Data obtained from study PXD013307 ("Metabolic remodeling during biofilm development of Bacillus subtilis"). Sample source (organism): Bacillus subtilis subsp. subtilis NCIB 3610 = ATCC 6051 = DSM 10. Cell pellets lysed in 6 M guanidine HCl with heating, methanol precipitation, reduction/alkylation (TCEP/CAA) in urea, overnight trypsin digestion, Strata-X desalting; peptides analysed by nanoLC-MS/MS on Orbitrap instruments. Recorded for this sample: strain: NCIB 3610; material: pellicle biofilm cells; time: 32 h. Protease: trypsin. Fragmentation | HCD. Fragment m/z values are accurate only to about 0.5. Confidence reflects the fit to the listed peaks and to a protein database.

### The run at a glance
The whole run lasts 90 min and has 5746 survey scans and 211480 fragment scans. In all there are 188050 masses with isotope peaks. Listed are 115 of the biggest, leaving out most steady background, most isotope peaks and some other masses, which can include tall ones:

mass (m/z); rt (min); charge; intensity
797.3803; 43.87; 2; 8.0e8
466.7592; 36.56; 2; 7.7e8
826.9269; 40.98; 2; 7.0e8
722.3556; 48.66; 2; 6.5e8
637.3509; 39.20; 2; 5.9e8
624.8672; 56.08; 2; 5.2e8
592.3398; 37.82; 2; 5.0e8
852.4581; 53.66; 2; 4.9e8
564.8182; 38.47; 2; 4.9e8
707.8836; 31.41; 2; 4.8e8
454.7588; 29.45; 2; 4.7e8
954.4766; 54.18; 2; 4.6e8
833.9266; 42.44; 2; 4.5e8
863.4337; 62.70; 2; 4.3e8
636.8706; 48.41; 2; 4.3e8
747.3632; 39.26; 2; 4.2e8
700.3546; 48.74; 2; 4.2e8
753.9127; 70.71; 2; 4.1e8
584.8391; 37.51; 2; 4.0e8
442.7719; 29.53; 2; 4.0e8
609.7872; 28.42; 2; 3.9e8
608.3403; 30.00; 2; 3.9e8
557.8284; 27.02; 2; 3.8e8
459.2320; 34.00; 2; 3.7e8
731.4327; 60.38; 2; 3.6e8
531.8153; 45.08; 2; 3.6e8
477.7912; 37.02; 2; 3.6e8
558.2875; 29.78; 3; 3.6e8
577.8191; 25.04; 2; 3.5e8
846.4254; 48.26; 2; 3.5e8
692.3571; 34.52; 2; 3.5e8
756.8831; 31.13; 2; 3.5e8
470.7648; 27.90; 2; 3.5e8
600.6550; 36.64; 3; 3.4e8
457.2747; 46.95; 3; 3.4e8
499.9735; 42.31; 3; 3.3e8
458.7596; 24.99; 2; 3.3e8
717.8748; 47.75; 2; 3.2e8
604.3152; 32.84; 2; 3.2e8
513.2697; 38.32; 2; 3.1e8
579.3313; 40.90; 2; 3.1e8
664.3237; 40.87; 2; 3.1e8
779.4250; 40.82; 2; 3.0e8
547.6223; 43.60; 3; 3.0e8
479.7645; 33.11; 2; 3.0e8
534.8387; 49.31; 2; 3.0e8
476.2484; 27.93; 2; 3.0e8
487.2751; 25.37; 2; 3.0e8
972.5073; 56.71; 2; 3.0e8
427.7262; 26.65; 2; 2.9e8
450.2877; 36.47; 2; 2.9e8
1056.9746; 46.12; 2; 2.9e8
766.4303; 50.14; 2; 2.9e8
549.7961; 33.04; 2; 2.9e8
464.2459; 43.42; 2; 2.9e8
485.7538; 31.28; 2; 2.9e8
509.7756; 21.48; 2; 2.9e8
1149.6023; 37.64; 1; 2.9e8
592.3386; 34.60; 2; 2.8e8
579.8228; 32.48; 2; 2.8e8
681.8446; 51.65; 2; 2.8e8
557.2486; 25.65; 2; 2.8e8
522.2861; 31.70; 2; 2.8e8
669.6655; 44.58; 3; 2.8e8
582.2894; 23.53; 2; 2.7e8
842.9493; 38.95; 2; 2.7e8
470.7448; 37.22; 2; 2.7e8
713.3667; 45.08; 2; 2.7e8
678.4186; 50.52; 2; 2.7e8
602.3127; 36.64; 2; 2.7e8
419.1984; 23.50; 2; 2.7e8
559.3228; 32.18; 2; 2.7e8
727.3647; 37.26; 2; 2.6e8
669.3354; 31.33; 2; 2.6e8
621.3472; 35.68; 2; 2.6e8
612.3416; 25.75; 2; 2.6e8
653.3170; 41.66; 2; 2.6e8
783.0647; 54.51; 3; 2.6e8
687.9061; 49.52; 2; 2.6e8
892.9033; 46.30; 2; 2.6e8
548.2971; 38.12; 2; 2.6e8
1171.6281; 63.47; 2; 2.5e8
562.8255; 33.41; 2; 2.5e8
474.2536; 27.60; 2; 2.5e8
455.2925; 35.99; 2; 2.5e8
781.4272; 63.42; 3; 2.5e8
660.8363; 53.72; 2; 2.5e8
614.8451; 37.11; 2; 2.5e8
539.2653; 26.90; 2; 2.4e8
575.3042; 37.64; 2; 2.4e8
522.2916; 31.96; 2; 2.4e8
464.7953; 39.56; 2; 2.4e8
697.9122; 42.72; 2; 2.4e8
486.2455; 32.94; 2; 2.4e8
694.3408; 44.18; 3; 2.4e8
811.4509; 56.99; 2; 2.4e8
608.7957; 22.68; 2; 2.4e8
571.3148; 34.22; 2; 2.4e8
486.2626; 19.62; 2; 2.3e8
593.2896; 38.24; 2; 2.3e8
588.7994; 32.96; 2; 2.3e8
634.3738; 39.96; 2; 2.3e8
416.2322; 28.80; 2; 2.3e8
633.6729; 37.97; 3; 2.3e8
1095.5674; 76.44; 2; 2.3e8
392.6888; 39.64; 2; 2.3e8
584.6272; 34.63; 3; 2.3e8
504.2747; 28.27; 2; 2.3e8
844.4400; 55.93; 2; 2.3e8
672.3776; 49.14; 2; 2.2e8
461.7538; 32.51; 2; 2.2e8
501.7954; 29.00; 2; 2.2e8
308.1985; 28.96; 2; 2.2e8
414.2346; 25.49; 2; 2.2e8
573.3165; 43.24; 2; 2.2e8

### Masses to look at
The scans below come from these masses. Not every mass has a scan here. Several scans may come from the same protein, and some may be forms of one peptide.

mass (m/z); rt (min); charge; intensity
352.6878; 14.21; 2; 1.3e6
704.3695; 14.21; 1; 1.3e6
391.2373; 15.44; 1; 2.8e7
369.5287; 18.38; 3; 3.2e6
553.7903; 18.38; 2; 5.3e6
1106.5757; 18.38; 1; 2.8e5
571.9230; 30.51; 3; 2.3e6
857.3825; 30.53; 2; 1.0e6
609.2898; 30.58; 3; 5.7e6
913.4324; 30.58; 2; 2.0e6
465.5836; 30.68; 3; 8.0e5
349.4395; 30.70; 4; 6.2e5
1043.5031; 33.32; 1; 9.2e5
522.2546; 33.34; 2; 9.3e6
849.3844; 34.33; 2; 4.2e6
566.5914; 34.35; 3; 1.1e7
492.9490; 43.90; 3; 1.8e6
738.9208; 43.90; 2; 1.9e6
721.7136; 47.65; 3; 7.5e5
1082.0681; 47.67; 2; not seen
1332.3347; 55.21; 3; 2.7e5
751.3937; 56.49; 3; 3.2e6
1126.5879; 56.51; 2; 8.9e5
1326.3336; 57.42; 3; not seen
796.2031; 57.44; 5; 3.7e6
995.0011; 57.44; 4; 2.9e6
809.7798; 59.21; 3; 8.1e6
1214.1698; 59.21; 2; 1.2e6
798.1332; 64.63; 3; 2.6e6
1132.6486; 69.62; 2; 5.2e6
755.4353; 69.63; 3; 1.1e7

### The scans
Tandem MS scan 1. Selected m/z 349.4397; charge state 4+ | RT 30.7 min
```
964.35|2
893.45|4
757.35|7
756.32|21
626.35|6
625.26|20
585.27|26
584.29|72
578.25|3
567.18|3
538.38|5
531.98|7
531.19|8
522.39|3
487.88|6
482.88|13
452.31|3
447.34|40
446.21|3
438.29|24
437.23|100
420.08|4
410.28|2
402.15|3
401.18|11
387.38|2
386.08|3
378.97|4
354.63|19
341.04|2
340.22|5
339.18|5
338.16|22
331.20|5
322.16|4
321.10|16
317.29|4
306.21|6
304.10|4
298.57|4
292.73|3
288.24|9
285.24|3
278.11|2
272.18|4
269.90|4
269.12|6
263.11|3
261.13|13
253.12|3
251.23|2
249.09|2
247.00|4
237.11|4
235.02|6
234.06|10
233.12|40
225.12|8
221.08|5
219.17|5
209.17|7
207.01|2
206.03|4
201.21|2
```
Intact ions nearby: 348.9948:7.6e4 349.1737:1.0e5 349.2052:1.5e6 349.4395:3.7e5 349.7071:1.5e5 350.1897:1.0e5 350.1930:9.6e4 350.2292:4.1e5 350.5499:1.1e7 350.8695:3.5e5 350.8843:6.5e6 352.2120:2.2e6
Putative IDs:
1. LGYPAHMSHLIR 95%
From: tRNA pseudouridine synthase B (truB, P32732)
Fragment assignments:
m/z 288.24: y2
m/z 354.63: y9³⁺
m/z 401.18: y3
m/z 402.15: y3+i
m/z 447.34: y7²⁺
m/z 482.88: y8²⁺
m/z 531.19: y9²⁺
m/z 538.38: y4
m/z 625.26: y5
m/z 626.35: y5+i
m/z 756.32: y6
m/z 757.35: y6+i
m/z 893.45: y7
m/z 964.35: y8

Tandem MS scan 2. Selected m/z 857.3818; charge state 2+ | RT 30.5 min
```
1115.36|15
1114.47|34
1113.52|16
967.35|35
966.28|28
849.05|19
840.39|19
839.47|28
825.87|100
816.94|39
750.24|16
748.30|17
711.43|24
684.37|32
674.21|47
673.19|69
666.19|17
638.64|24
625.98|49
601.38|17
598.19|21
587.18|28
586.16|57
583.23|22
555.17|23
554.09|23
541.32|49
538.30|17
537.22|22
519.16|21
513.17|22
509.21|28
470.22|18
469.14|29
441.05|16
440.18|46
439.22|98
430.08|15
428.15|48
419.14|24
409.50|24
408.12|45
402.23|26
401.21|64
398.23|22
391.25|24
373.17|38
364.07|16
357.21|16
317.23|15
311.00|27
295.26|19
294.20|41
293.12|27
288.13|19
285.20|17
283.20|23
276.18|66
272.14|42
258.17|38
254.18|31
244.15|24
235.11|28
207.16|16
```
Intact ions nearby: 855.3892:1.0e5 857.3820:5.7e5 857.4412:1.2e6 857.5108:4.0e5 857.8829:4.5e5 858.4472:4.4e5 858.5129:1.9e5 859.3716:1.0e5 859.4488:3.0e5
Putative IDs:
1. ASM(ox)GTHFSELNDNFK 99%
From: N-acetyl-gamma-glutamyl-phosphate reductase (argC, P23715)
Fragment assignments:
m/z 276.18: y2-H2O
m/z 288.13: b3-H2O
m/z 294.20: y2
m/z 391.25: y3-NH3
m/z 408.12: y3
m/z 583.23: b6-H2O
m/z 601.38: b6
m/z 625.98: y10²⁺
m/z 748.30: b7
m/z 750.24: y6
m/z 966.28: y8
m/z 1113.52: y9

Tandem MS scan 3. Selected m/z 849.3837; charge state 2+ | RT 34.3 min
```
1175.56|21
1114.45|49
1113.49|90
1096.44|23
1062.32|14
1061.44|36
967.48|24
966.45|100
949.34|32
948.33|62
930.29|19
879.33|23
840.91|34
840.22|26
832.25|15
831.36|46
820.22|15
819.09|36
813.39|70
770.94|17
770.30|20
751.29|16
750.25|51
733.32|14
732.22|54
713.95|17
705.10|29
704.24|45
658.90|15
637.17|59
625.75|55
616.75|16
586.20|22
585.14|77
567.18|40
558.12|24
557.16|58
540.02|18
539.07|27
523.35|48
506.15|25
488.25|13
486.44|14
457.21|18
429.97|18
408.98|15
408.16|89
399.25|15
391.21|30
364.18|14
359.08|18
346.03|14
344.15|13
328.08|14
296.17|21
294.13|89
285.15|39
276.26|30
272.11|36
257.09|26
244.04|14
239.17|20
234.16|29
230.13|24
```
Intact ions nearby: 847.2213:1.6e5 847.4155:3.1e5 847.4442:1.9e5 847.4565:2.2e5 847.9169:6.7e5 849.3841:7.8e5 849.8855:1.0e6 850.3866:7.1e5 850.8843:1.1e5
Relative to scan 2, the neutral mass is about 16.00 Da lighter. The peaks in common include that scan's y2, y3, y6, y8, y9 and y10²⁺. Shifted by that mass: that scan's b6 to 585.14, b7 to 732.22.
Putative IDs:
1. ASMGTHFSELNDNFK 99%
From: N-acetyl-gamma-glutamyl-phosphate reductase (argC, P23715)
Fragment assignments:
m/z 272.11: b3-H2O
m/z 294.13: y2
m/z 408.16: y3
m/z 408.98: y3+i
m/z 506.15: y4-NH3
m/z 523.35: y4
m/z 557.16: y9²⁺ or a6
m/z 567.18: b6-H2O
m/z 585.14: b6
m/z 586.20: b6+i
m/z 625.75: y10²⁺
m/z 637.17: y5
m/z 732.22: b7
m/z 750.25: y6
m/z 751.29: y6+i
m/z 770.30: y13²⁺
m/z 840.22: precursor-H2O²⁺
m/z 879.33: y7
m/z 930.29: b9-H2O
m/z 948.33: b9
m/z 949.34: b9+i
m/z 966.45: y8
m/z 967.48: y8+i
m/z 1061.44: b10
m/z 1062.32: b10+i
m/z 1096.44: y9-NH3
m/z 1113.49: y9
m/z 1114.45: y9+i
m/z 1175.56: b11

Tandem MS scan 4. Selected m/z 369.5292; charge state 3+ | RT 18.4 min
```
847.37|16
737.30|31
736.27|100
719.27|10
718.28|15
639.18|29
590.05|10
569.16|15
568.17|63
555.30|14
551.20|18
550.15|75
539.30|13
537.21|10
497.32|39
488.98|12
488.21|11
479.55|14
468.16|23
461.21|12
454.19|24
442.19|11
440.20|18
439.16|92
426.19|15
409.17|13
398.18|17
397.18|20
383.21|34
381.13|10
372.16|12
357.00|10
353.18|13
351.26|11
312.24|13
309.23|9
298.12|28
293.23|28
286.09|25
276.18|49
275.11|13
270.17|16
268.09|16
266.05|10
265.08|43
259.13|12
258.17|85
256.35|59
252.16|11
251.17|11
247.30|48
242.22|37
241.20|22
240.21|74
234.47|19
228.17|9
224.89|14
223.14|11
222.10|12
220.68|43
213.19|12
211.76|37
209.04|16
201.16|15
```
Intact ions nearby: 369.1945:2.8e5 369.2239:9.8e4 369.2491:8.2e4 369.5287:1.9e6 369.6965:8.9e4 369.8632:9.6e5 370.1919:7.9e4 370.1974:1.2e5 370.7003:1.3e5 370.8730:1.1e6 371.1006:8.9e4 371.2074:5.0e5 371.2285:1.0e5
Putative IDs:
1. IKEPAEYEK 99%
From: N-acetyl-gamma-glutamyl-phosphate reductase (argC, P23715)
Fragment assignments:
m/z 242.22: b2
m/z 270.17: b5²⁺
m/z 276.18: y2
m/z 353.18: b3-H2O
m/z 439.16: y3
m/z 440.20: y3+i
m/z 468.16: b4
m/z 497.32: y8²⁺
m/z 539.30: b5
m/z 568.17: y4
m/z 569.16: y4+i
m/z 639.18: y5
m/z 736.27: y6
m/z 737.30: y6+i

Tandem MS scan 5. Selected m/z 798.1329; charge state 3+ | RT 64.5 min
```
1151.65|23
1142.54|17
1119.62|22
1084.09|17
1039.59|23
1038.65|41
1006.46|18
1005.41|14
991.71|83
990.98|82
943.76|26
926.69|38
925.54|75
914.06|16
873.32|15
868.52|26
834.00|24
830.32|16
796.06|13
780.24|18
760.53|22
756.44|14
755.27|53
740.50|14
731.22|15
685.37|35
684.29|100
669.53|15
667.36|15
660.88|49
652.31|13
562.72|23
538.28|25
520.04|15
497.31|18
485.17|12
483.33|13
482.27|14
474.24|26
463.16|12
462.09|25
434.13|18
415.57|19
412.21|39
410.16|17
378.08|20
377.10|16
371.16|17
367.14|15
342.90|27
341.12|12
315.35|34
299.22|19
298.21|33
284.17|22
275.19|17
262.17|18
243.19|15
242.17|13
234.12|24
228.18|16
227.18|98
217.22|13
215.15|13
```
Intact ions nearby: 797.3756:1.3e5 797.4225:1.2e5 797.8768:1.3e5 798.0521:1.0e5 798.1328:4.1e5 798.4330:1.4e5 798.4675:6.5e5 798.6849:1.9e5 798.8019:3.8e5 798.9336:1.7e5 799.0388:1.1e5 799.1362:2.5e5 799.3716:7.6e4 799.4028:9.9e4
Putative IDs:
1. LIANPGC(cam)FPTAVLLGLAPLAQKK 99%
From: N-acetyl-gamma-glutamyl-phosphate reductase (argC, P23715)
Fragment assignments:
m/z 227.18: b2
m/z 275.19: y2
m/z 298.21: b3
m/z 342.90: y6²⁺
m/z 412.21: b4
m/z 474.24: y4
m/z 520.04: y10²⁺
m/z 538.28: a6
m/z 562.72: b11-H2O²⁺
m/z 667.36: y6-NH3
m/z 684.29: y6
m/z 685.37: y6+i
m/z 755.27: y7
m/z 756.44: y7+i
m/z 760.53: y15²⁺ or y22³⁺
m/z 834.00: y16²⁺
m/z 868.52: y8
m/z 873.32: b8
m/z 914.06: y17²⁺
m/z 925.54: y9
m/z 926.69: y9+i
m/z 990.98: y19²⁺
m/z 1038.65: y10
m/z 1039.59: y10+i
m/z 1084.09: y21²⁺
m/z 1142.54: b11
m/z 1151.65: y11

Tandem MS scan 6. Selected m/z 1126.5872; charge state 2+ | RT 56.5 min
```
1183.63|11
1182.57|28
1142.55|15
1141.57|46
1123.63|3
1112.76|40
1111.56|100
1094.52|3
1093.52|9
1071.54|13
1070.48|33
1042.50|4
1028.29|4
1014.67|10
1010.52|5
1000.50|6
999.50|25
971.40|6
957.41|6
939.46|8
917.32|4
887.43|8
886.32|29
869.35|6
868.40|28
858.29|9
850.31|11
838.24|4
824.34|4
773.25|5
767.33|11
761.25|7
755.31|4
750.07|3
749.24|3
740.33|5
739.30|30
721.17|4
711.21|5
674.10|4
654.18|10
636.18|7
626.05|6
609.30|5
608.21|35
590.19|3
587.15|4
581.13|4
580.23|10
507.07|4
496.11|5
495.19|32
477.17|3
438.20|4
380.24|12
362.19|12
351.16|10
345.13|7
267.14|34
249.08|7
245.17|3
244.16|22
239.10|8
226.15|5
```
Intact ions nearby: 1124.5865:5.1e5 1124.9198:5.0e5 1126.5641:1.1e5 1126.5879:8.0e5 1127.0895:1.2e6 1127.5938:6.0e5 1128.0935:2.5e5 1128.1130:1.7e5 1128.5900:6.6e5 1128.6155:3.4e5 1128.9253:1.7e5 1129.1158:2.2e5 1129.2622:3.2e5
Putative IDs:
1. HEIDIMFLAAPPGVSSELTPK 99%
From: N-acetyl-gamma-glutamyl-phosphate reductase (argC, P23715)
Fragment assignments:
m/z 226.15: y2-H2O
m/z 239.10: a2
m/z 244.16: y2
m/z 249.08: b2-H2O
m/z 267.14: b2
m/z 345.13: y3
m/z 362.19: b3-H2O
m/z 380.24: b3
m/z 477.17: b4-H2O
m/z 495.19: b4
m/z 496.11: b4+i
m/z 580.23: a5
m/z 590.19: b5-H2O
m/z 608.21: b5
m/z 609.30: b5+i
m/z 739.30: b6
m/z 740.33: b6+i
m/z 761.25: y7
m/z 858.29: a7
m/z 868.40: b7-H2O
m/z 886.32: b7
m/z 887.43: b7+i
m/z 917.32: y9
m/z 971.40: a8
m/z 999.50: b8
m/z 1000.50: b8+i
m/z 1014.67: y10
m/z 1042.50: a9
m/z 1070.48: b9
m/z 1071.54: b9+i
m/z 1093.52: y11-H2O
m/z 1111.56: y11
m/z 1112.76: y11+i
m/z 1123.63: b10-H2O
m/z 1141.57: b10
m/z 1142.55: b10+i
m/z 1182.57: y12
m/z 1183.63: y12+i

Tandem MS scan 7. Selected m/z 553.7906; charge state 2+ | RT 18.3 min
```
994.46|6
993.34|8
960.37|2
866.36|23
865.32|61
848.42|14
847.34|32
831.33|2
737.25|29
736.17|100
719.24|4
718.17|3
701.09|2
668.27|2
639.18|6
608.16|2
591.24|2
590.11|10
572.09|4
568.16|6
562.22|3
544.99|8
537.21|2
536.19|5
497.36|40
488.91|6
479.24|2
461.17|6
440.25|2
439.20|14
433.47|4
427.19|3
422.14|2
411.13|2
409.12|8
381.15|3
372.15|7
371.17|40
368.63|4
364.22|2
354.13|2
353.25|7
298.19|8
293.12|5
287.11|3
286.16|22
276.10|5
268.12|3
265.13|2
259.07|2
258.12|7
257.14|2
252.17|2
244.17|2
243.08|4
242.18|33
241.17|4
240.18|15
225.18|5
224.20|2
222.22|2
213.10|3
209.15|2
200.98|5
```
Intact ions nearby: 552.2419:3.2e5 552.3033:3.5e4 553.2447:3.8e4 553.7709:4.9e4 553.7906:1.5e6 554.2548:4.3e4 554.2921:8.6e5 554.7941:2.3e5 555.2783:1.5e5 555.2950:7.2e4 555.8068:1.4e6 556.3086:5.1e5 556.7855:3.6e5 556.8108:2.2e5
Same neutral mass as scan 4, at another charge and at about the same time. The peaks in common include scan 4's b2, y2, y3, y4, y5, y6 and y8²⁺.
Putative IDs:
1. IKEPAEYEK 99%
From: N-acetyl-gamma-glutamyl-phosphate reductase (argC, P23715)
Fragment assignments:
m/z 224.20: b2-H2O
m/z 225.18: b2-NH3
m/z 242.18: b2
m/z 258.12: y2-H2O
m/z 276.10: y2
m/z 353.25: b3-H2O
m/z 368.63: y6²⁺
m/z 371.17: b3
m/z 372.15: b3+i
m/z 439.20: y3
m/z 497.36: y8²⁺
m/z 568.16: y4
m/z 639.18: y5
m/z 668.27: b6
m/z 718.17: y6-H2O
m/z 719.24: y6-NH3
m/z 736.17: y6
m/z 737.25: y6+i
m/z 831.33: b7
m/z 865.32: y7
m/z 866.36: y7+i
m/z 960.37: b8
m/z 993.34: y8

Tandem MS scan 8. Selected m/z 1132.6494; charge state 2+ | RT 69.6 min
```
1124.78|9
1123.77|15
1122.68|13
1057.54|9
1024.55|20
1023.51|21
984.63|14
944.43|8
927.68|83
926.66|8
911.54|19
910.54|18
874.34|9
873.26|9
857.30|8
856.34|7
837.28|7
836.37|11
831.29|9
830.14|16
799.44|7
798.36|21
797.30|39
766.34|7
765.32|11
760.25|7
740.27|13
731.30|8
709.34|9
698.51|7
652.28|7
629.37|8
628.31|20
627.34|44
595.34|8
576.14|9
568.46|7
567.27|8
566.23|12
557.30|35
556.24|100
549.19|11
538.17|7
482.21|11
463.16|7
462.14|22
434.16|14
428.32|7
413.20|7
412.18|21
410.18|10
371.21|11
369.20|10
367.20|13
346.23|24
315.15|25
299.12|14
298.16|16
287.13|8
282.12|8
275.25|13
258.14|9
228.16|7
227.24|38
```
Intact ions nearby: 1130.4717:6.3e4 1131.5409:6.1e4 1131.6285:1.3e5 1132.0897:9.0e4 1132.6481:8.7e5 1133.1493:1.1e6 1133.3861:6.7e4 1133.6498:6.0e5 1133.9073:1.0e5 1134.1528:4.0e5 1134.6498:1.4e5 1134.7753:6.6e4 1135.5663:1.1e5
Against scan 5, the neutral mass is about 128.09 Da lighter. Shared peaks include scan 5's b2, b3, b4 and b8. Moved by the same mass: scan 5's y4 to 346.23 (y3 here), y6 to 556.24 (y5 here), y7 to 627.34 (y6 here), y8 to 740.27 (y7 here), y9 to 797.30 (y8 here).
Putative IDs:
1. LIANPGC(cam)FPTAVLLGLAPLAQK 99%
From: N-acetyl-gamma-glutamyl-phosphate reductase (argC, P23715)
Fragment assignments:
m/z 227.24: b2
m/z 258.14: y2-NH3
m/z 275.25: y2
m/z 298.16: b3
m/z 346.23: y3
m/z 412.18: b4
m/z 413.20: b4+i
m/z 549.19: b6-NH3
m/z 556.24: y5
m/z 557.30: y5+i
m/z 566.23: b6
m/z 627.34: y6
m/z 628.31: y6+i
m/z 698.51: a7
m/z 709.34: b7-NH3
m/z 740.27: y7
m/z 797.30: y8
m/z 798.36: y8+i
m/z 856.34: b8-NH3
m/z 873.26: b8
m/z 910.54: y9
m/z 1023.51: y10
m/z 1122.68: y11
m/z 1123.77: precursor-H2O²⁺

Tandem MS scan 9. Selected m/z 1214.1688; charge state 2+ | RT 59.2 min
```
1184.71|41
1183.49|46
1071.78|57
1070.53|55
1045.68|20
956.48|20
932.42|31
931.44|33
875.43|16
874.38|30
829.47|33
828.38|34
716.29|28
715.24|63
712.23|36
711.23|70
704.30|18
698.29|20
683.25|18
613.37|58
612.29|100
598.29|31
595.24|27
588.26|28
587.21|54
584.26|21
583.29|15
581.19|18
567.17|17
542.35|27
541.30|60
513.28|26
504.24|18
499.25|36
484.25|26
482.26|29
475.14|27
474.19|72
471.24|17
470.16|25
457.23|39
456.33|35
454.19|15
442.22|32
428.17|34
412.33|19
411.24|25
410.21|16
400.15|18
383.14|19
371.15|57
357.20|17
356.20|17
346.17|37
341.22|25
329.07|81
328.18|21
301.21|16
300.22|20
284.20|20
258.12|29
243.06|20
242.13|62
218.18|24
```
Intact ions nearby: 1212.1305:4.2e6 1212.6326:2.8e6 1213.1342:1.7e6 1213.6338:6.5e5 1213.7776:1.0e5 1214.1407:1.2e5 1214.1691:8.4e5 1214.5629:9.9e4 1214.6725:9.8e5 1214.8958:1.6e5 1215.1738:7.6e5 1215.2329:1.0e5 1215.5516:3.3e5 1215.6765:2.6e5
Putative IDs:
1. AVIQEAVYGLAELNQLQIQQAK 99%
From: N-acetyl-gamma-glutamyl-phosphate reductase (argC, P23715)
Fragment assignments:
m/z 218.18: y2
m/z 284.20: b3
m/z 328.18: y3-H2O
m/z 346.17: y3
m/z 474.19: y4
m/z 475.14: y4+i
m/z 513.28: a5
m/z 541.30: b5
m/z 542.35: b5+i
m/z 584.26: a6
m/z 587.21: y5
m/z 588.26: y5+i
m/z 595.24: b6-NH3
m/z 612.29: b6
m/z 683.25: a7 or y12-H2O²⁺
m/z 698.29: y6-NH3
m/z 711.23: b7
m/z 712.23: b7+i
m/z 715.24: y6
m/z 716.29: y6+i
m/z 828.38: y7
m/z 874.38: b8
m/z 875.43: b8+i
m/z 931.44: b9
m/z 956.48: y8
m/z 1070.53: y9
m/z 1183.49: y10

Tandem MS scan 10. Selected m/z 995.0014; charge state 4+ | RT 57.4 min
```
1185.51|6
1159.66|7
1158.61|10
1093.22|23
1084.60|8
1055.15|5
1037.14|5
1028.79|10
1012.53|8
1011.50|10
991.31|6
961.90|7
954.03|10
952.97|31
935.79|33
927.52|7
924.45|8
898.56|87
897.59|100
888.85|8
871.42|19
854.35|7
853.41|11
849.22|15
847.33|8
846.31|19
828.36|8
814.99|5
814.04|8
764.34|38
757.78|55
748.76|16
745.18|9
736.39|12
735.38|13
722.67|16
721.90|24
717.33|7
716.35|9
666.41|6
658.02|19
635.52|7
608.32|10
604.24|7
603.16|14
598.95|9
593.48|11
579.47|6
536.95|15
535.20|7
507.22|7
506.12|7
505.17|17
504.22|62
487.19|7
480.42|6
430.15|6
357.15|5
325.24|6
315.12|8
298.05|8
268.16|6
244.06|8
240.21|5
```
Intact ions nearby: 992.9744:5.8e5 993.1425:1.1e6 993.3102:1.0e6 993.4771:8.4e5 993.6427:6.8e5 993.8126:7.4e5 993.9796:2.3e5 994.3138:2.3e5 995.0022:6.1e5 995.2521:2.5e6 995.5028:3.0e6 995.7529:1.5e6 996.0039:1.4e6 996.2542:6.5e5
Putative IDs:
1. VNEHQHTPEIEQALNEWQPGLGPITFSAHLVPMTR 99%
From: N-acetyl-gamma-glutamyl-phosphate reductase (argC, P23715)
Fragment assignments:
m/z 315.12: a3
m/z 487.19: y4-NH3
m/z 504.22: y4
m/z 505.17: y4+i
m/z 536.95: b9²⁺
m/z 593.48: b10²⁺
m/z 598.95: y17³⁺
m/z 603.16: y5
m/z 604.24: y5+i
m/z 608.32: b5
m/z 658.02: b11²⁺
m/z 716.35: y6
m/z 721.90: b12²⁺
m/z 735.38: y13²⁺
m/z 745.18: b6
m/z 757.78: b13²⁺
m/z 764.34: y14²⁺
m/z 814.04: b14²⁺
m/z 828.36: b7-H2O
m/z 846.31: b7
m/z 847.33: b7+i
m/z 853.41: y7
m/z 854.35: y7+i
m/z 897.59: y17²⁺
m/z 924.45: y8
m/z 935.79: b16²⁺
m/z 952.97: y18-H2O²⁺ or y18-NH3²⁺
m/z 1011.50: y9
m/z 1012.53: y9+i
m/z 1028.79: b17²⁺
m/z 1158.61: y10
m/z 1159.66: y10+i
m/z 1185.51: b10

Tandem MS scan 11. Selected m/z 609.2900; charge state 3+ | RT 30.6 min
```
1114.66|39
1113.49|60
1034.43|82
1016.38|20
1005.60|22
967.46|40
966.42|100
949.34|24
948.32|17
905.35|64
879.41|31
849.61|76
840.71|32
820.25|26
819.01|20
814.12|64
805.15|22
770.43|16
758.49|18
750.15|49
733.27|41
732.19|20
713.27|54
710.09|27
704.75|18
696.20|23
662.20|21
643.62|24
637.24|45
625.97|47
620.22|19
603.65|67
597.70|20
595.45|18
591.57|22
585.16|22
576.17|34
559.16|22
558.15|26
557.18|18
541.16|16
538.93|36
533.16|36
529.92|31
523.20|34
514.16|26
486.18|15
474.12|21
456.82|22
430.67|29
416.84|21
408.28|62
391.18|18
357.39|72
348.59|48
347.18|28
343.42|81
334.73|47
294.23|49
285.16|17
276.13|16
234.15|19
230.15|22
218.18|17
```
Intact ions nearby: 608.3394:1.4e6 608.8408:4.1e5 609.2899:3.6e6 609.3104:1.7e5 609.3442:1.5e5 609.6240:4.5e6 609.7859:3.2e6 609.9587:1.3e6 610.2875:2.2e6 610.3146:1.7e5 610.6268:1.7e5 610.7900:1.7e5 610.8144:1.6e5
Against scan 3, this peptide measures about 128.10 Da heavier. Shared peaks include scan 3's y3, y4, y5, y7, y8, y9, y10²⁺ and y13²⁺. Shifted by that mass: that scan's b6 to 713.27 (b7 here).
Putative IDs:
1. KASMGTHFSELNDNFK 99%
From: N-acetyl-gamma-glutamyl-phosphate reductase (argC, P23715)
Fragment assignments:
m/z 276.13: y2-H2O
m/z 294.23: y2
m/z 357.39: b7²⁺
m/z 391.18: y3-NH3
m/z 408.28: y3
m/z 430.67: b8²⁺
m/z 474.12: b9²⁺
m/z 514.16: y13³⁺
m/z 523.20: y4
m/z 538.93: b10²⁺
m/z 557.18: y9²⁺
m/z 558.15: b6-H2O
m/z 576.17: b6
m/z 595.45: b11²⁺
m/z 620.22: y5-NH3
m/z 625.97: y10²⁺
m/z 637.24: y5
m/z 704.75: y12²⁺
m/z 710.09: b13²⁺
m/z 713.27: b7
m/z 770.43: y13²⁺
m/z 814.12: y14²⁺
m/z 849.61: y15²⁺
m/z 879.41: y7
m/z 949.34: y8-NH3
m/z 966.42: y8
m/z 967.46: y8+i
m/z 1113.49: y9
m/z 1114.66: y9+i

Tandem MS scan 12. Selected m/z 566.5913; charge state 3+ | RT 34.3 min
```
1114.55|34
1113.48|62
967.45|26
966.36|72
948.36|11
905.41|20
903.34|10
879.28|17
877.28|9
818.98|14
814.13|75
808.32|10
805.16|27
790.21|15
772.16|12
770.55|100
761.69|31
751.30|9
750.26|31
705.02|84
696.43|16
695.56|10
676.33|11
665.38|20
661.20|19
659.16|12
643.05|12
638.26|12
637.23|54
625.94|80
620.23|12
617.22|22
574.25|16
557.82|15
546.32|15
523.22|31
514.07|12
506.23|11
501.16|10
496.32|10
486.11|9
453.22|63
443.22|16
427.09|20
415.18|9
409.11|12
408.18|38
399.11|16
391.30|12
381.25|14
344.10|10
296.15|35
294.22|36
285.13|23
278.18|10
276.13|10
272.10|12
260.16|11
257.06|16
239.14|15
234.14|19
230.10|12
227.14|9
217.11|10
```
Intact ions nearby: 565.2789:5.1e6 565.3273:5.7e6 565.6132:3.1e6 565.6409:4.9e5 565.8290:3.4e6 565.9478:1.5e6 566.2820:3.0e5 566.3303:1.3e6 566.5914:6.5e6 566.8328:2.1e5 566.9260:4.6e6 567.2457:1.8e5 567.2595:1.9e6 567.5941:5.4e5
The same neutral mass as scan 3, at another charge and at about the same time. Recurring here: scan 3's y4, y5, y6, y7, y8, y9, y10²⁺ and y13²⁺.
Putative IDs:
1. ASMGTHFSELNDNFK 99%
From: N-acetyl-gamma-glutamyl-phosphate reductase (argC, P23715)
Fragment assignments:
m/z 272.10: b3-H2O
m/z 276.13: y2-H2O
m/z 294.22: y2
m/z 408.18: y3
m/z 409.11: y3+i
m/z 506.23: y4-NH3
m/z 523.22: y4
m/z 620.23: y5-NH3
m/z 625.94: y10²⁺
m/z 637.23: y5
m/z 638.26: y5+i
m/z 676.33: y11²⁺
m/z 705.02: y12²⁺
m/z 750.26: y6
m/z 751.30: y6+i
m/z 770.55: y13²⁺
m/z 814.13: y14²⁺
m/z 879.28: y7
m/z 948.36: b9
m/z 966.36: y8
m/z 967.45: y8+i
m/z 1113.48: y9
m/z 1114.55: y9+i

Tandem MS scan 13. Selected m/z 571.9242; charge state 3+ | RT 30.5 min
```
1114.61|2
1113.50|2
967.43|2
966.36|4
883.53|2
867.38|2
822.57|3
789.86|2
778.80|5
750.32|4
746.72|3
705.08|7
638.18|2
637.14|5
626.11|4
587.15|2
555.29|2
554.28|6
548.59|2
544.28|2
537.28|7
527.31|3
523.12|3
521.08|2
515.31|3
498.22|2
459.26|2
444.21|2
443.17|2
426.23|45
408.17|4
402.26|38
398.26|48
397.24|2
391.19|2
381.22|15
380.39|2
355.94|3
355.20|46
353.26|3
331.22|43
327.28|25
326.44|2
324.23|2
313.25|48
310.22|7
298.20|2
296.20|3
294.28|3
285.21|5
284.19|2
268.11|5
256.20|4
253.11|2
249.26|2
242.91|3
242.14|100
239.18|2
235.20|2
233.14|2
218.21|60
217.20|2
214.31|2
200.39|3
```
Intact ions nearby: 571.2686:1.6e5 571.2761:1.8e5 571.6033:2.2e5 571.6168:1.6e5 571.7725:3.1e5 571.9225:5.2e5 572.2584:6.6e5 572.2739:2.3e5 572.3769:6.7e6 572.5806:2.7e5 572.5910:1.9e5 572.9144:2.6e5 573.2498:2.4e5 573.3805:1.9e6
Same neutral mass as scan 2, in a different charge state and at about the same time. Recurring here: scan 2's y2, y3, y6, y8 and y9.
Putative IDs:
1. ASM(ox)GTHFSELNDNFK 90%
From: N-acetyl-gamma-glutamyl-phosphate reductase (argC, P23715)
Fragment assignments:
m/z 294.28: y2
m/z 408.17: y3
m/z 523.12: y4
m/z 637.14: y5
m/z 638.18: y5+i
m/z 750.32: y6
m/z 966.36: y8
m/z 967.43: y8+i
m/z 1113.50: y9

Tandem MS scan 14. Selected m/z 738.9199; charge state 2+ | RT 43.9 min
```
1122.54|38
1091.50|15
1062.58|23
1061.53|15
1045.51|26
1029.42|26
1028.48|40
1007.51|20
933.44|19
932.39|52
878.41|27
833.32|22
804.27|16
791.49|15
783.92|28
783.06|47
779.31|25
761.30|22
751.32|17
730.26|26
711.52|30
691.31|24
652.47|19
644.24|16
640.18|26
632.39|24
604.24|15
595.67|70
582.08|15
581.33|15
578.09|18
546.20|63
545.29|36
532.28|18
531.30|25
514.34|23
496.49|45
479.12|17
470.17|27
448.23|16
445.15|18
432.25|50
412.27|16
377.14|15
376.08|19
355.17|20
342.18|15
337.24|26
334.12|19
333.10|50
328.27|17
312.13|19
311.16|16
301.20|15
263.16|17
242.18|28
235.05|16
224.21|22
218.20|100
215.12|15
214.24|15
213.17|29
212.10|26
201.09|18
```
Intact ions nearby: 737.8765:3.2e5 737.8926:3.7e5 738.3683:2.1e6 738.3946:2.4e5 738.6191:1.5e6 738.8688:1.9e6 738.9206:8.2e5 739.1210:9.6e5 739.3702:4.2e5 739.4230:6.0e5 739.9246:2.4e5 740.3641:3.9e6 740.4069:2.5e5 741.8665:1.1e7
Putative IDs:
1. KLLDESFVIVDAK 99%
From: N-acetyl-gamma-glutamyl-phosphate reductase (argC, P23715)
Fragment assignments:
m/z 201.09: y2-NH3
m/z 218.20: y2
m/z 224.21: b2-H2O
m/z 242.18: b2
m/z 333.10: y3
m/z 337.24: b3-H2O
m/z 355.17: b3
m/z 432.25: y4
m/z 470.17: b4
m/z 545.29: y5
m/z 581.33: b5-H2O
m/z 644.24: y6
m/z 791.49: y7
m/z 833.32: b7
m/z 878.41: y8
m/z 932.39: b8
m/z 933.44: b8+i
m/z 1007.51: y9
m/z 1028.48: b9-NH3
m/z 1029.42: b9-NH3+i
m/z 1045.51: b9
m/z 1122.54: y10

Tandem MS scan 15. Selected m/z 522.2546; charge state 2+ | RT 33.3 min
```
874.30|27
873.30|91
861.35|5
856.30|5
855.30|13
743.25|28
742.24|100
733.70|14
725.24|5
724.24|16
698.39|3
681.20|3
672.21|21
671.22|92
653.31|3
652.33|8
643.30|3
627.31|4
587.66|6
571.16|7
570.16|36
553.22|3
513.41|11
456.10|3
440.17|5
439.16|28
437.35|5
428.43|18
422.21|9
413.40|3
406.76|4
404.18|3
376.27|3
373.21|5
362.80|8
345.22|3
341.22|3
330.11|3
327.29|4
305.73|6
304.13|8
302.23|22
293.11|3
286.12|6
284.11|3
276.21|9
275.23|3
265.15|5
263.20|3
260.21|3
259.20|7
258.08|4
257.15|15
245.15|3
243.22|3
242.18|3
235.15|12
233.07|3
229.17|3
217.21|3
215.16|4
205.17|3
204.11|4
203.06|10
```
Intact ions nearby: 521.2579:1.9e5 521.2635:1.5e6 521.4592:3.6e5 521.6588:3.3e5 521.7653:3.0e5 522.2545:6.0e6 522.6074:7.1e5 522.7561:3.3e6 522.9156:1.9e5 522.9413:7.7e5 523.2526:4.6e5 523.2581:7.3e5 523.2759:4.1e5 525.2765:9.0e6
Putative IDs:
1. GIMATMYTR 99%
From: N-acetyl-gamma-glutamyl-phosphate reductase (argC, P23715)
Fragment assignments:
m/z 276.21: y2
m/z 284.11: b3-H2O
m/z 302.23: b3
m/z 373.21: b4
m/z 422.21: y3-NH3
m/z 439.16: y3
m/z 440.17: y3+i
m/z 456.10: b5-H2O
m/z 513.41: precursor-H2O²⁺
m/z 553.22: y4-NH3
m/z 570.16: y4
m/z 571.16: y4+i
m/z 671.22: y5
m/z 672.21: y5+i
m/z 724.24: y6-H2O
m/z 742.24: y6
m/z 743.25: y6+i
m/z 855.30: y7-H2O
m/z 873.30: y7
m/z 874.30: y7+i

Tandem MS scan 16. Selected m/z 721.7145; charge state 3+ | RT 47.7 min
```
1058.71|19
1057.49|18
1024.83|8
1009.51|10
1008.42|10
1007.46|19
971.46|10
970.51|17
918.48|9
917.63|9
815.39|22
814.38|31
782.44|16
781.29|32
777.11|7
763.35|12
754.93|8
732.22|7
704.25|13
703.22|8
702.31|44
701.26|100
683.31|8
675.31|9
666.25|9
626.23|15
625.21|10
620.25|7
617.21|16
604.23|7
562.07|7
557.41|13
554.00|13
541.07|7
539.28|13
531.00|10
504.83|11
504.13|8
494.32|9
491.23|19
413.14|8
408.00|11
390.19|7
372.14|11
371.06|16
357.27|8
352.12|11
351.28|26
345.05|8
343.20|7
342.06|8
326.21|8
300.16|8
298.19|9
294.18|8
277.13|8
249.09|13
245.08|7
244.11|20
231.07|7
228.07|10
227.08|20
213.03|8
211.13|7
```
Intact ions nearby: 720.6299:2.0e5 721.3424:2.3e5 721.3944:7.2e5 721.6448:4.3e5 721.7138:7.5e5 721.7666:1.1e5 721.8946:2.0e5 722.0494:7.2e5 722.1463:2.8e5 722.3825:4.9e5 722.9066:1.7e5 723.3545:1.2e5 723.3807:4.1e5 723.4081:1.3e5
Putative IDs:
1. VGHTGTLDPEVSGVLPIC(cam)VGR 99%
From: tRNA pseudouridine synthase B (truB, P32732)
Fragment assignments:
m/z 294.18: b3
m/z 351.28: y6²⁺
m/z 491.23: y4
m/z 504.13: b10²⁺
m/z 554.00: b11²⁺
m/z 604.23: y5
m/z 626.23: b13²⁺
m/z 666.25: b7
m/z 675.31: b14²⁺
m/z 701.26: y6
m/z 702.31: y6+i
m/z 763.35: b8-H2O
m/z 781.29: b8
m/z 782.44: b8+i
m/z 814.38: y7
m/z 970.51: y9
m/z 971.46: y9+i
m/z 1007.46: b10
m/z 1008.42: b10+i
m/z 1057.49: y10

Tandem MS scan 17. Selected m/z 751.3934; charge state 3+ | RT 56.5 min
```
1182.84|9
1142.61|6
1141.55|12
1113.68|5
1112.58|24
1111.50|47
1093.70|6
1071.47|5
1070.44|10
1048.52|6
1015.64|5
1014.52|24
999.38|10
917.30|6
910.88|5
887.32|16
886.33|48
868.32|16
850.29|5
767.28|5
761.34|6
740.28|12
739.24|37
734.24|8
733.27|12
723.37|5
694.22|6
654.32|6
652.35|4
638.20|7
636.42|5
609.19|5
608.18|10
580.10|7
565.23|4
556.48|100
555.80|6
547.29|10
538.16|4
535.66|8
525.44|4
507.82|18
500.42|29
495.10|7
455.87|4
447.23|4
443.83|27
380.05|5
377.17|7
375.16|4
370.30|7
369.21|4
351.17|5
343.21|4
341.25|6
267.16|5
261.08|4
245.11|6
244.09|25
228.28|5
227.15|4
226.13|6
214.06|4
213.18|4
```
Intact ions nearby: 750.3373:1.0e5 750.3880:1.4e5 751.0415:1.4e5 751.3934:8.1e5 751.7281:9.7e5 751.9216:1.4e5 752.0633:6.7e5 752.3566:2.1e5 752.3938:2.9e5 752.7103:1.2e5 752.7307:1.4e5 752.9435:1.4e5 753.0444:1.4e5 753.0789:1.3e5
Same neutral mass as scan 6, in a different charge state and at about the same time. Shared peaks include scan 6's b7, b8, b9, b10, y2, y7, y10 and y11.
Putative IDs:
1. HEIDIMFLAAPPGVSSELTPK 99%
From: N-acetyl-gamma-glutamyl-phosphate reductase (argC, P23715)
Fragment assignments:
m/z 226.13: y2-H2O
m/z 244.09: y2
m/z 267.16: b2
m/z 380.05: b3
m/z 443.83: b7²⁺
m/z 495.10: b4
m/z 500.42: b8²⁺
m/z 507.82: y10²⁺
m/z 535.66: b9²⁺
m/z 547.29: y11-H2O²⁺
m/z 556.48: y11²⁺
m/z 608.18: b5
m/z 609.19: b5+i
m/z 739.24: b6
m/z 740.28: b6+i
m/z 761.34: y7
m/z 868.32: b7-H2O
m/z 886.33: b7
m/z 887.32: b7+i
m/z 999.38: b8
m/z 1014.52: y10
m/z 1015.64: y10+i
m/z 1070.44: b9
m/z 1071.47: b9+i
m/z 1111.50: y11
m/z 1112.58: y11+i
m/z 1141.55: b10
m/z 1142.61: b10+i

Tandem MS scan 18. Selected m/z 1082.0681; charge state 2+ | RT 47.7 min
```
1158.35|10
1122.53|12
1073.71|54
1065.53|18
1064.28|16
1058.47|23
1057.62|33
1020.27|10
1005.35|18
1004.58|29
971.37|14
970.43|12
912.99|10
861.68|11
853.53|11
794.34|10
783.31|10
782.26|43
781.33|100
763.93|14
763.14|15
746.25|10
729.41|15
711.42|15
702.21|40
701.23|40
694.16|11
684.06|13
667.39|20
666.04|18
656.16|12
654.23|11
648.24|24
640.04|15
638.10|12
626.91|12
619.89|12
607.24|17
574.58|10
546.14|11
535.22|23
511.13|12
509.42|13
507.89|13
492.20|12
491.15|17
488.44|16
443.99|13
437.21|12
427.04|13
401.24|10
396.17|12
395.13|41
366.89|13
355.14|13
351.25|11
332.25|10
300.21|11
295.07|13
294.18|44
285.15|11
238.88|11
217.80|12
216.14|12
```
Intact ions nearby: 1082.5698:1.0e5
The same neutral mass as scan 16, at another charge and at about the same time. Recurring here: scan 16's b3, b8, y4, y6, y9 and y10.
Putative IDs:
1. VGHTGTLDPEVSGVLPIC(cam)VGR 90%
From: tRNA pseudouridine synthase B (truB, P32732)
Fragment assignments:
m/z 294.18: b3
m/z 395.13: b4
m/z 396.17: b4+i
m/z 491.15: y4
m/z 535.22: b6-H2O
m/z 648.24: b7-H2O
m/z 701.23: y6
m/z 781.33: b8
m/z 782.26: b8+i
m/z 970.43: y9
m/z 1057.62: y10
m/z 1058.47: y10+i

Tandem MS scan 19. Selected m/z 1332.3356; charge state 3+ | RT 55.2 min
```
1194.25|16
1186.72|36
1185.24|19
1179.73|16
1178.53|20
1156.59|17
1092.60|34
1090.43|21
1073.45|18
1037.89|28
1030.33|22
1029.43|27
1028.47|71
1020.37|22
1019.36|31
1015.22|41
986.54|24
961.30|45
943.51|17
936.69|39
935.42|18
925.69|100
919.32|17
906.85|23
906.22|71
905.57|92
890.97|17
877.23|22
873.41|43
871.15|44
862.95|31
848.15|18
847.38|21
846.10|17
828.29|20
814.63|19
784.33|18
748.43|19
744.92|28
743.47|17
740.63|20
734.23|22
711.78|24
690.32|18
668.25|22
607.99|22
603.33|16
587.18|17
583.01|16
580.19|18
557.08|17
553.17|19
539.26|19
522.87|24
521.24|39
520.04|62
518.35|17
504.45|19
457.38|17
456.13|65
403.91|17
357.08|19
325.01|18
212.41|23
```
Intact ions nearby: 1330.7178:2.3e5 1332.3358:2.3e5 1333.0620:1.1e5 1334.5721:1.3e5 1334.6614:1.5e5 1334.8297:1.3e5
Putative IDs:
1. VNEHQHTPEIEQALNEWQPGLGPITFSAHLVPM(ox)TR via the M+2 peak 70%
From: N-acetyl-gamma-glutamyl-phosphate reductase (argC, P23715), if the peptide is right
Fragment assignments:
m/z 520.04: y4
m/z 743.47: y13²⁺
m/z 828.29: b7-H2O or y15²⁺
m/z 871.15: b15²⁺
m/z 905.57: y17²⁺
m/z 935.42: b16²⁺
m/z 943.51: b8
m/z 1028.47: b17²⁺
m/z 1092.60: b18²⁺
m/z 1156.59: y10-H2O

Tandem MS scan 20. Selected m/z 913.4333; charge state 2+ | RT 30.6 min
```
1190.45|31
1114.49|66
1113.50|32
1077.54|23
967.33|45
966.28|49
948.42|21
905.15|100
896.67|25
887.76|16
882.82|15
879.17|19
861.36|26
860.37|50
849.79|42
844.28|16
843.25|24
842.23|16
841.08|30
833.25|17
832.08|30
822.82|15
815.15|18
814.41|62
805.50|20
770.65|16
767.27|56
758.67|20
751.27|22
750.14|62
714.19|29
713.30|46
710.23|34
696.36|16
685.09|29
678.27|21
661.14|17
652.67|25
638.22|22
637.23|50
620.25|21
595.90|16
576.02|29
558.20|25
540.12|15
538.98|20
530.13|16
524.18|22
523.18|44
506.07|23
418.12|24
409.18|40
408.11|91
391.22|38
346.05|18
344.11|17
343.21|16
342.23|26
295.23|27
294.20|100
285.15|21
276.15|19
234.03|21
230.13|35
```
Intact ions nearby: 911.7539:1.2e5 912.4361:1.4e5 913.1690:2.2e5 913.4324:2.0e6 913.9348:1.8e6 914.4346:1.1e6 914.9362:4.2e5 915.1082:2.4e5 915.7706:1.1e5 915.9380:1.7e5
Same neutral mass as scan 11, at another charge and at about the same time. The peaks in common include scan 11's b7, y2, y3, y4, y5, y8, y9 and y15²⁺.
Putative IDs:
1. KASMGTHFSELNDNFK 99%
From: N-acetyl-gamma-glutamyl-phosphate reductase (argC, P23715)
Fragment assignments:
m/z 276.15: y2-H2O
m/z 294.20: y2
m/z 408.11: y3
m/z 418.12: b4
m/z 523.18: y4
m/z 558.20: b6-H2O
m/z 620.25: y5-NH3
m/z 637.23: y5
m/z 638.22: y5+i
m/z 713.30: b7
m/z 750.14: y6
m/z 751.27: y6+i
m/z 843.25: b8-NH3
m/z 844.28: b8-NH3+i
m/z 849.79: y15²⁺
m/z 860.37: b8
m/z 948.42: y8-H2O
m/z 966.28: y8
m/z 1113.50: y9

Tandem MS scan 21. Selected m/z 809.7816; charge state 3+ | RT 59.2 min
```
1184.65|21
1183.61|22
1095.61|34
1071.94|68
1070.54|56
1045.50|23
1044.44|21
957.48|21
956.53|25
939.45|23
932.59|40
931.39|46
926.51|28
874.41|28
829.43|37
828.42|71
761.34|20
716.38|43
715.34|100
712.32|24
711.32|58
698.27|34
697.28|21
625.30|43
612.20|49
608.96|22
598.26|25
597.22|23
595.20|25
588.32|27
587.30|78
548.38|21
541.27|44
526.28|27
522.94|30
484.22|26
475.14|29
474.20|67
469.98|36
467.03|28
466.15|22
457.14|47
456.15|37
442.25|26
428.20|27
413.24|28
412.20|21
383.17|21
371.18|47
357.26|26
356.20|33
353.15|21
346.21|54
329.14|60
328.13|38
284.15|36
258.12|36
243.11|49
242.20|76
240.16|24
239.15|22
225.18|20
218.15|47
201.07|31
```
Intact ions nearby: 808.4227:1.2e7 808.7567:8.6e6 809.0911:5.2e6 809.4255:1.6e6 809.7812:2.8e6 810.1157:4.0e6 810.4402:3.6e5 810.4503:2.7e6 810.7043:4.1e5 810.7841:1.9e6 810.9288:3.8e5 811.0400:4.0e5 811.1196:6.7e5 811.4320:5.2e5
Same neutral mass as scan 9, in a different charge state and at about the same time. The peaks in common include that scan's y3, y4, y5, y6, y7, y8, y9 and y10.
Putative IDs:
1. AVIQEAVYGLAELNQLQIQQAK 99%
From: N-acetyl-gamma-glutamyl-phosphate reductase (argC, P23715)
Fragment assignments:
m/z 218.15: y2
m/z 284.15: b3
m/z 328.13: y3-H2O
m/z 346.21: y3
m/z 412.20: b4
m/z 456.15: y4-H2O
m/z 466.15: b9²⁺
m/z 474.20: y4
m/z 475.14: y4+i
m/z 541.27: b5
m/z 587.30: y5
m/z 588.32: y5+i
m/z 595.20: b6-NH3
m/z 612.20: b6
m/z 697.28: y6-H2O
m/z 711.32: b7
m/z 712.32: b7+i
m/z 715.34: y6
m/z 716.38: y6+i
m/z 828.42: y7
m/z 829.43: y7+i
m/z 874.41: b8
m/z 931.39: b9
m/z 939.45: y8-NH3
m/z 956.53: y8
m/z 1044.44: b10
m/z 1070.54: y9
m/z 1183.61: y10

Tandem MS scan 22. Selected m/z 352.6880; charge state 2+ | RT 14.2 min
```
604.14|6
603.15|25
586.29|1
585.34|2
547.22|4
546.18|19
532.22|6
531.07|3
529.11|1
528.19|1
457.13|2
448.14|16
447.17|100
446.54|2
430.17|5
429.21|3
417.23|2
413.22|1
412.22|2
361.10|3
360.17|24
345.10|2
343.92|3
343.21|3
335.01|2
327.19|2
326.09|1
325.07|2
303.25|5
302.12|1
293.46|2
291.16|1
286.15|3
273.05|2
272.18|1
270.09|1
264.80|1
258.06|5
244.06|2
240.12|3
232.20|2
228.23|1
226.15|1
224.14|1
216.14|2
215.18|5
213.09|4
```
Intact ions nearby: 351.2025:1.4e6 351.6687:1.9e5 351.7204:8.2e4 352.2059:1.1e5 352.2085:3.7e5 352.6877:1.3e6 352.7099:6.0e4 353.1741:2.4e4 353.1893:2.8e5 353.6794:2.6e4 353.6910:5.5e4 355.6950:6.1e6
Putative IDs:
1. TGVSGAGR 99%
From: N-acetyl-gamma-glutamyl-phosphate reductase (argC, P23715)
Fragment assignments:
m/z 240.12: b3-H2O
m/z 258.06: b3
m/z 286.15: y3-NH3
m/z 303.25: y3
m/z 343.21: y4-NH3
m/z 360.17: y4
m/z 361.10: y4+i
m/z 429.21: y5-H2O
m/z 430.17: y5-NH3
m/z 447.17: y5
m/z 448.14: y5+i
m/z 546.18: y6
m/z 547.22: y6+i
m/z 603.15: y7
m/z 604.14: y7+i

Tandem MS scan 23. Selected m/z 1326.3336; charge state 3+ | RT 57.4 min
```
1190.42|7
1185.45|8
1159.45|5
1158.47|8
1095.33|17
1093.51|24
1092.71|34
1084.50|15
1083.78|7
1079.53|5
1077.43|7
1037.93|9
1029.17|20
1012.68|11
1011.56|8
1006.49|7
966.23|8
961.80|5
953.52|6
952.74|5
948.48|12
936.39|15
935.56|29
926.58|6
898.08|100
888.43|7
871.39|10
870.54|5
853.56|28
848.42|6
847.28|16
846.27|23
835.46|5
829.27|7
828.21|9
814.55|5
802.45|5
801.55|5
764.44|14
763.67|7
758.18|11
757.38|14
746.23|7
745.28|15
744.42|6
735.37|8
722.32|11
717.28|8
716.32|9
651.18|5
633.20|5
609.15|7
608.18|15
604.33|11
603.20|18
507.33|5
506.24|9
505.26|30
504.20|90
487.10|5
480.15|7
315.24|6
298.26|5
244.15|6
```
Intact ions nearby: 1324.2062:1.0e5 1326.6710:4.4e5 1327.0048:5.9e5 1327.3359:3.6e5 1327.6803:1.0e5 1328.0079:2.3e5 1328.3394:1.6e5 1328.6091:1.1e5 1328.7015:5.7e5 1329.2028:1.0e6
The same neutral mass as scan 10, in a different charge state and at about the same time. Recurring here: scan 10's b13²⁺, b16²⁺, y4, y5, y6, y9, y10 and y13²⁺.
Putative IDs:
1. VNEHQHTPEIEQALNEWQPGLGPITFSAHLVPMTR 99%
From: N-acetyl-gamma-glutamyl-phosphate reductase (argC, P23715)
Fragment assignments:
m/z 480.15: b4
m/z 504.20: y4
m/z 505.26: y4+i
m/z 603.20: y5
m/z 608.18: b5
m/z 609.15: b5+i
m/z 716.32: y6
m/z 735.37: y13²⁺
m/z 745.28: b6
m/z 746.23: b6+i
m/z 757.38: b13²⁺
m/z 828.21: b7-H2O
m/z 835.46: y7-H2O
m/z 846.27: b7
m/z 847.28: b7+i
m/z 871.39: b15²⁺
m/z 935.56: b16²⁺
m/z 1011.56: y9
m/z 1092.71: b18²⁺
m/z 1158.47: y10
m/z 1159.45: y10+i
m/z 1185.45: b10

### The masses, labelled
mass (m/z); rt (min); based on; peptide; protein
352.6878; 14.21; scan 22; TGVSGAGR; argC
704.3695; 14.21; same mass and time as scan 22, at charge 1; TGVSGAGR; argC
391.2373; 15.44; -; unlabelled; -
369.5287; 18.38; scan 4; IKEPAEYEK; argC
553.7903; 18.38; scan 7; IKEPAEYEK; argC
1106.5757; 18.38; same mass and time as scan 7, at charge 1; IKEPAEYEK; argC
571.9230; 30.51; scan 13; ASM(ox)GTHFSELNDNFK; argC
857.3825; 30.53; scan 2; ASM(ox)GTHFSELNDNFK; argC
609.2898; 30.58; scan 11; KASMGTHFSELNDNFK; argC
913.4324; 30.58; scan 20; KASMGTHFSELNDNFK; argC
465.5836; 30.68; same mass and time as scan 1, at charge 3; LGYPAHMSHLIR; truB
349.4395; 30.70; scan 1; LGYPAHMSHLIR; truB
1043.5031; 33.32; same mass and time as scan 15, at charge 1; GIMATMYTR; argC
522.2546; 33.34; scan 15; GIMATMYTR; argC
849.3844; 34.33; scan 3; ASMGTHFSELNDNFK; argC
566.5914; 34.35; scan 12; ASMGTHFSELNDNFK; argC
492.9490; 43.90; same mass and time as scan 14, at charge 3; KLLDESFVIVDAK; argC
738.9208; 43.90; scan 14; KLLDESFVIVDAK; argC
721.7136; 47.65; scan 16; VGHTGTLDPEVSGVLPIC(cam)VGR; truB
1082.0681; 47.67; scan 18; VGHTGTLDPEVSGVLPIC(cam)VGR; truB
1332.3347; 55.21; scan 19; VNEHQHTPEIEQALNEWQPGLGPITFSAHLVPM(ox)TR via the M+2 peak (uncertain); argC, if the peptide is right
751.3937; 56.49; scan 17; HEIDIMFLAAPPGVSSELTPK; argC
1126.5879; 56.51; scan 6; HEIDIMFLAAPPGVSSELTPK; argC
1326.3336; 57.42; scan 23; VNEHQHTPEIEQALNEWQPGLGPITFSAHLVPMTR; argC
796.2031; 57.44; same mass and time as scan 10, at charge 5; VNEHQHTPEIEQALNEWQPGLGPITFSAHLVPMTR; argC
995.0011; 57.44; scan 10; VNEHQHTPEIEQALNEWQPGLGPITFSAHLVPMTR; argC
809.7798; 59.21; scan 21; AVIQEAVYGLAELNQLQIQQAK; argC
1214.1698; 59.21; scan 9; AVIQEAVYGLAELNQLQIQQAK; argC
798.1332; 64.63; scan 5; LIANPGC(cam)FPTAVLLGLAPLAQKK; argC
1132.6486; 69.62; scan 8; LIANPGC(cam)FPTAVLLGLAPLAQK; argC
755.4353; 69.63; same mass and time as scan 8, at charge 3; LIANPGC(cam)FPTAVLLGLAPLAQK; argC

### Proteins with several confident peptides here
- Scans 1, 16 and 18: 2 peptides of tRNA pseudouridine synthase B (truB, P32732). These scans cover residues 32-52 and 189-200 of its 309 residues.
- Scans 2, 3, 4, 5, 6, 7, 8, 9, 10, 11, 12, 13, 14, 15, 17, 20, 21, 22 and 23: 11 peptides of N-acetyl-gamma-glutamyl-phosphate reductase (argC, P23715). These scans cover residues 66-86, 103-111, 121-201 and 205-248 of its 345 residues. Scan 19 may belong here too.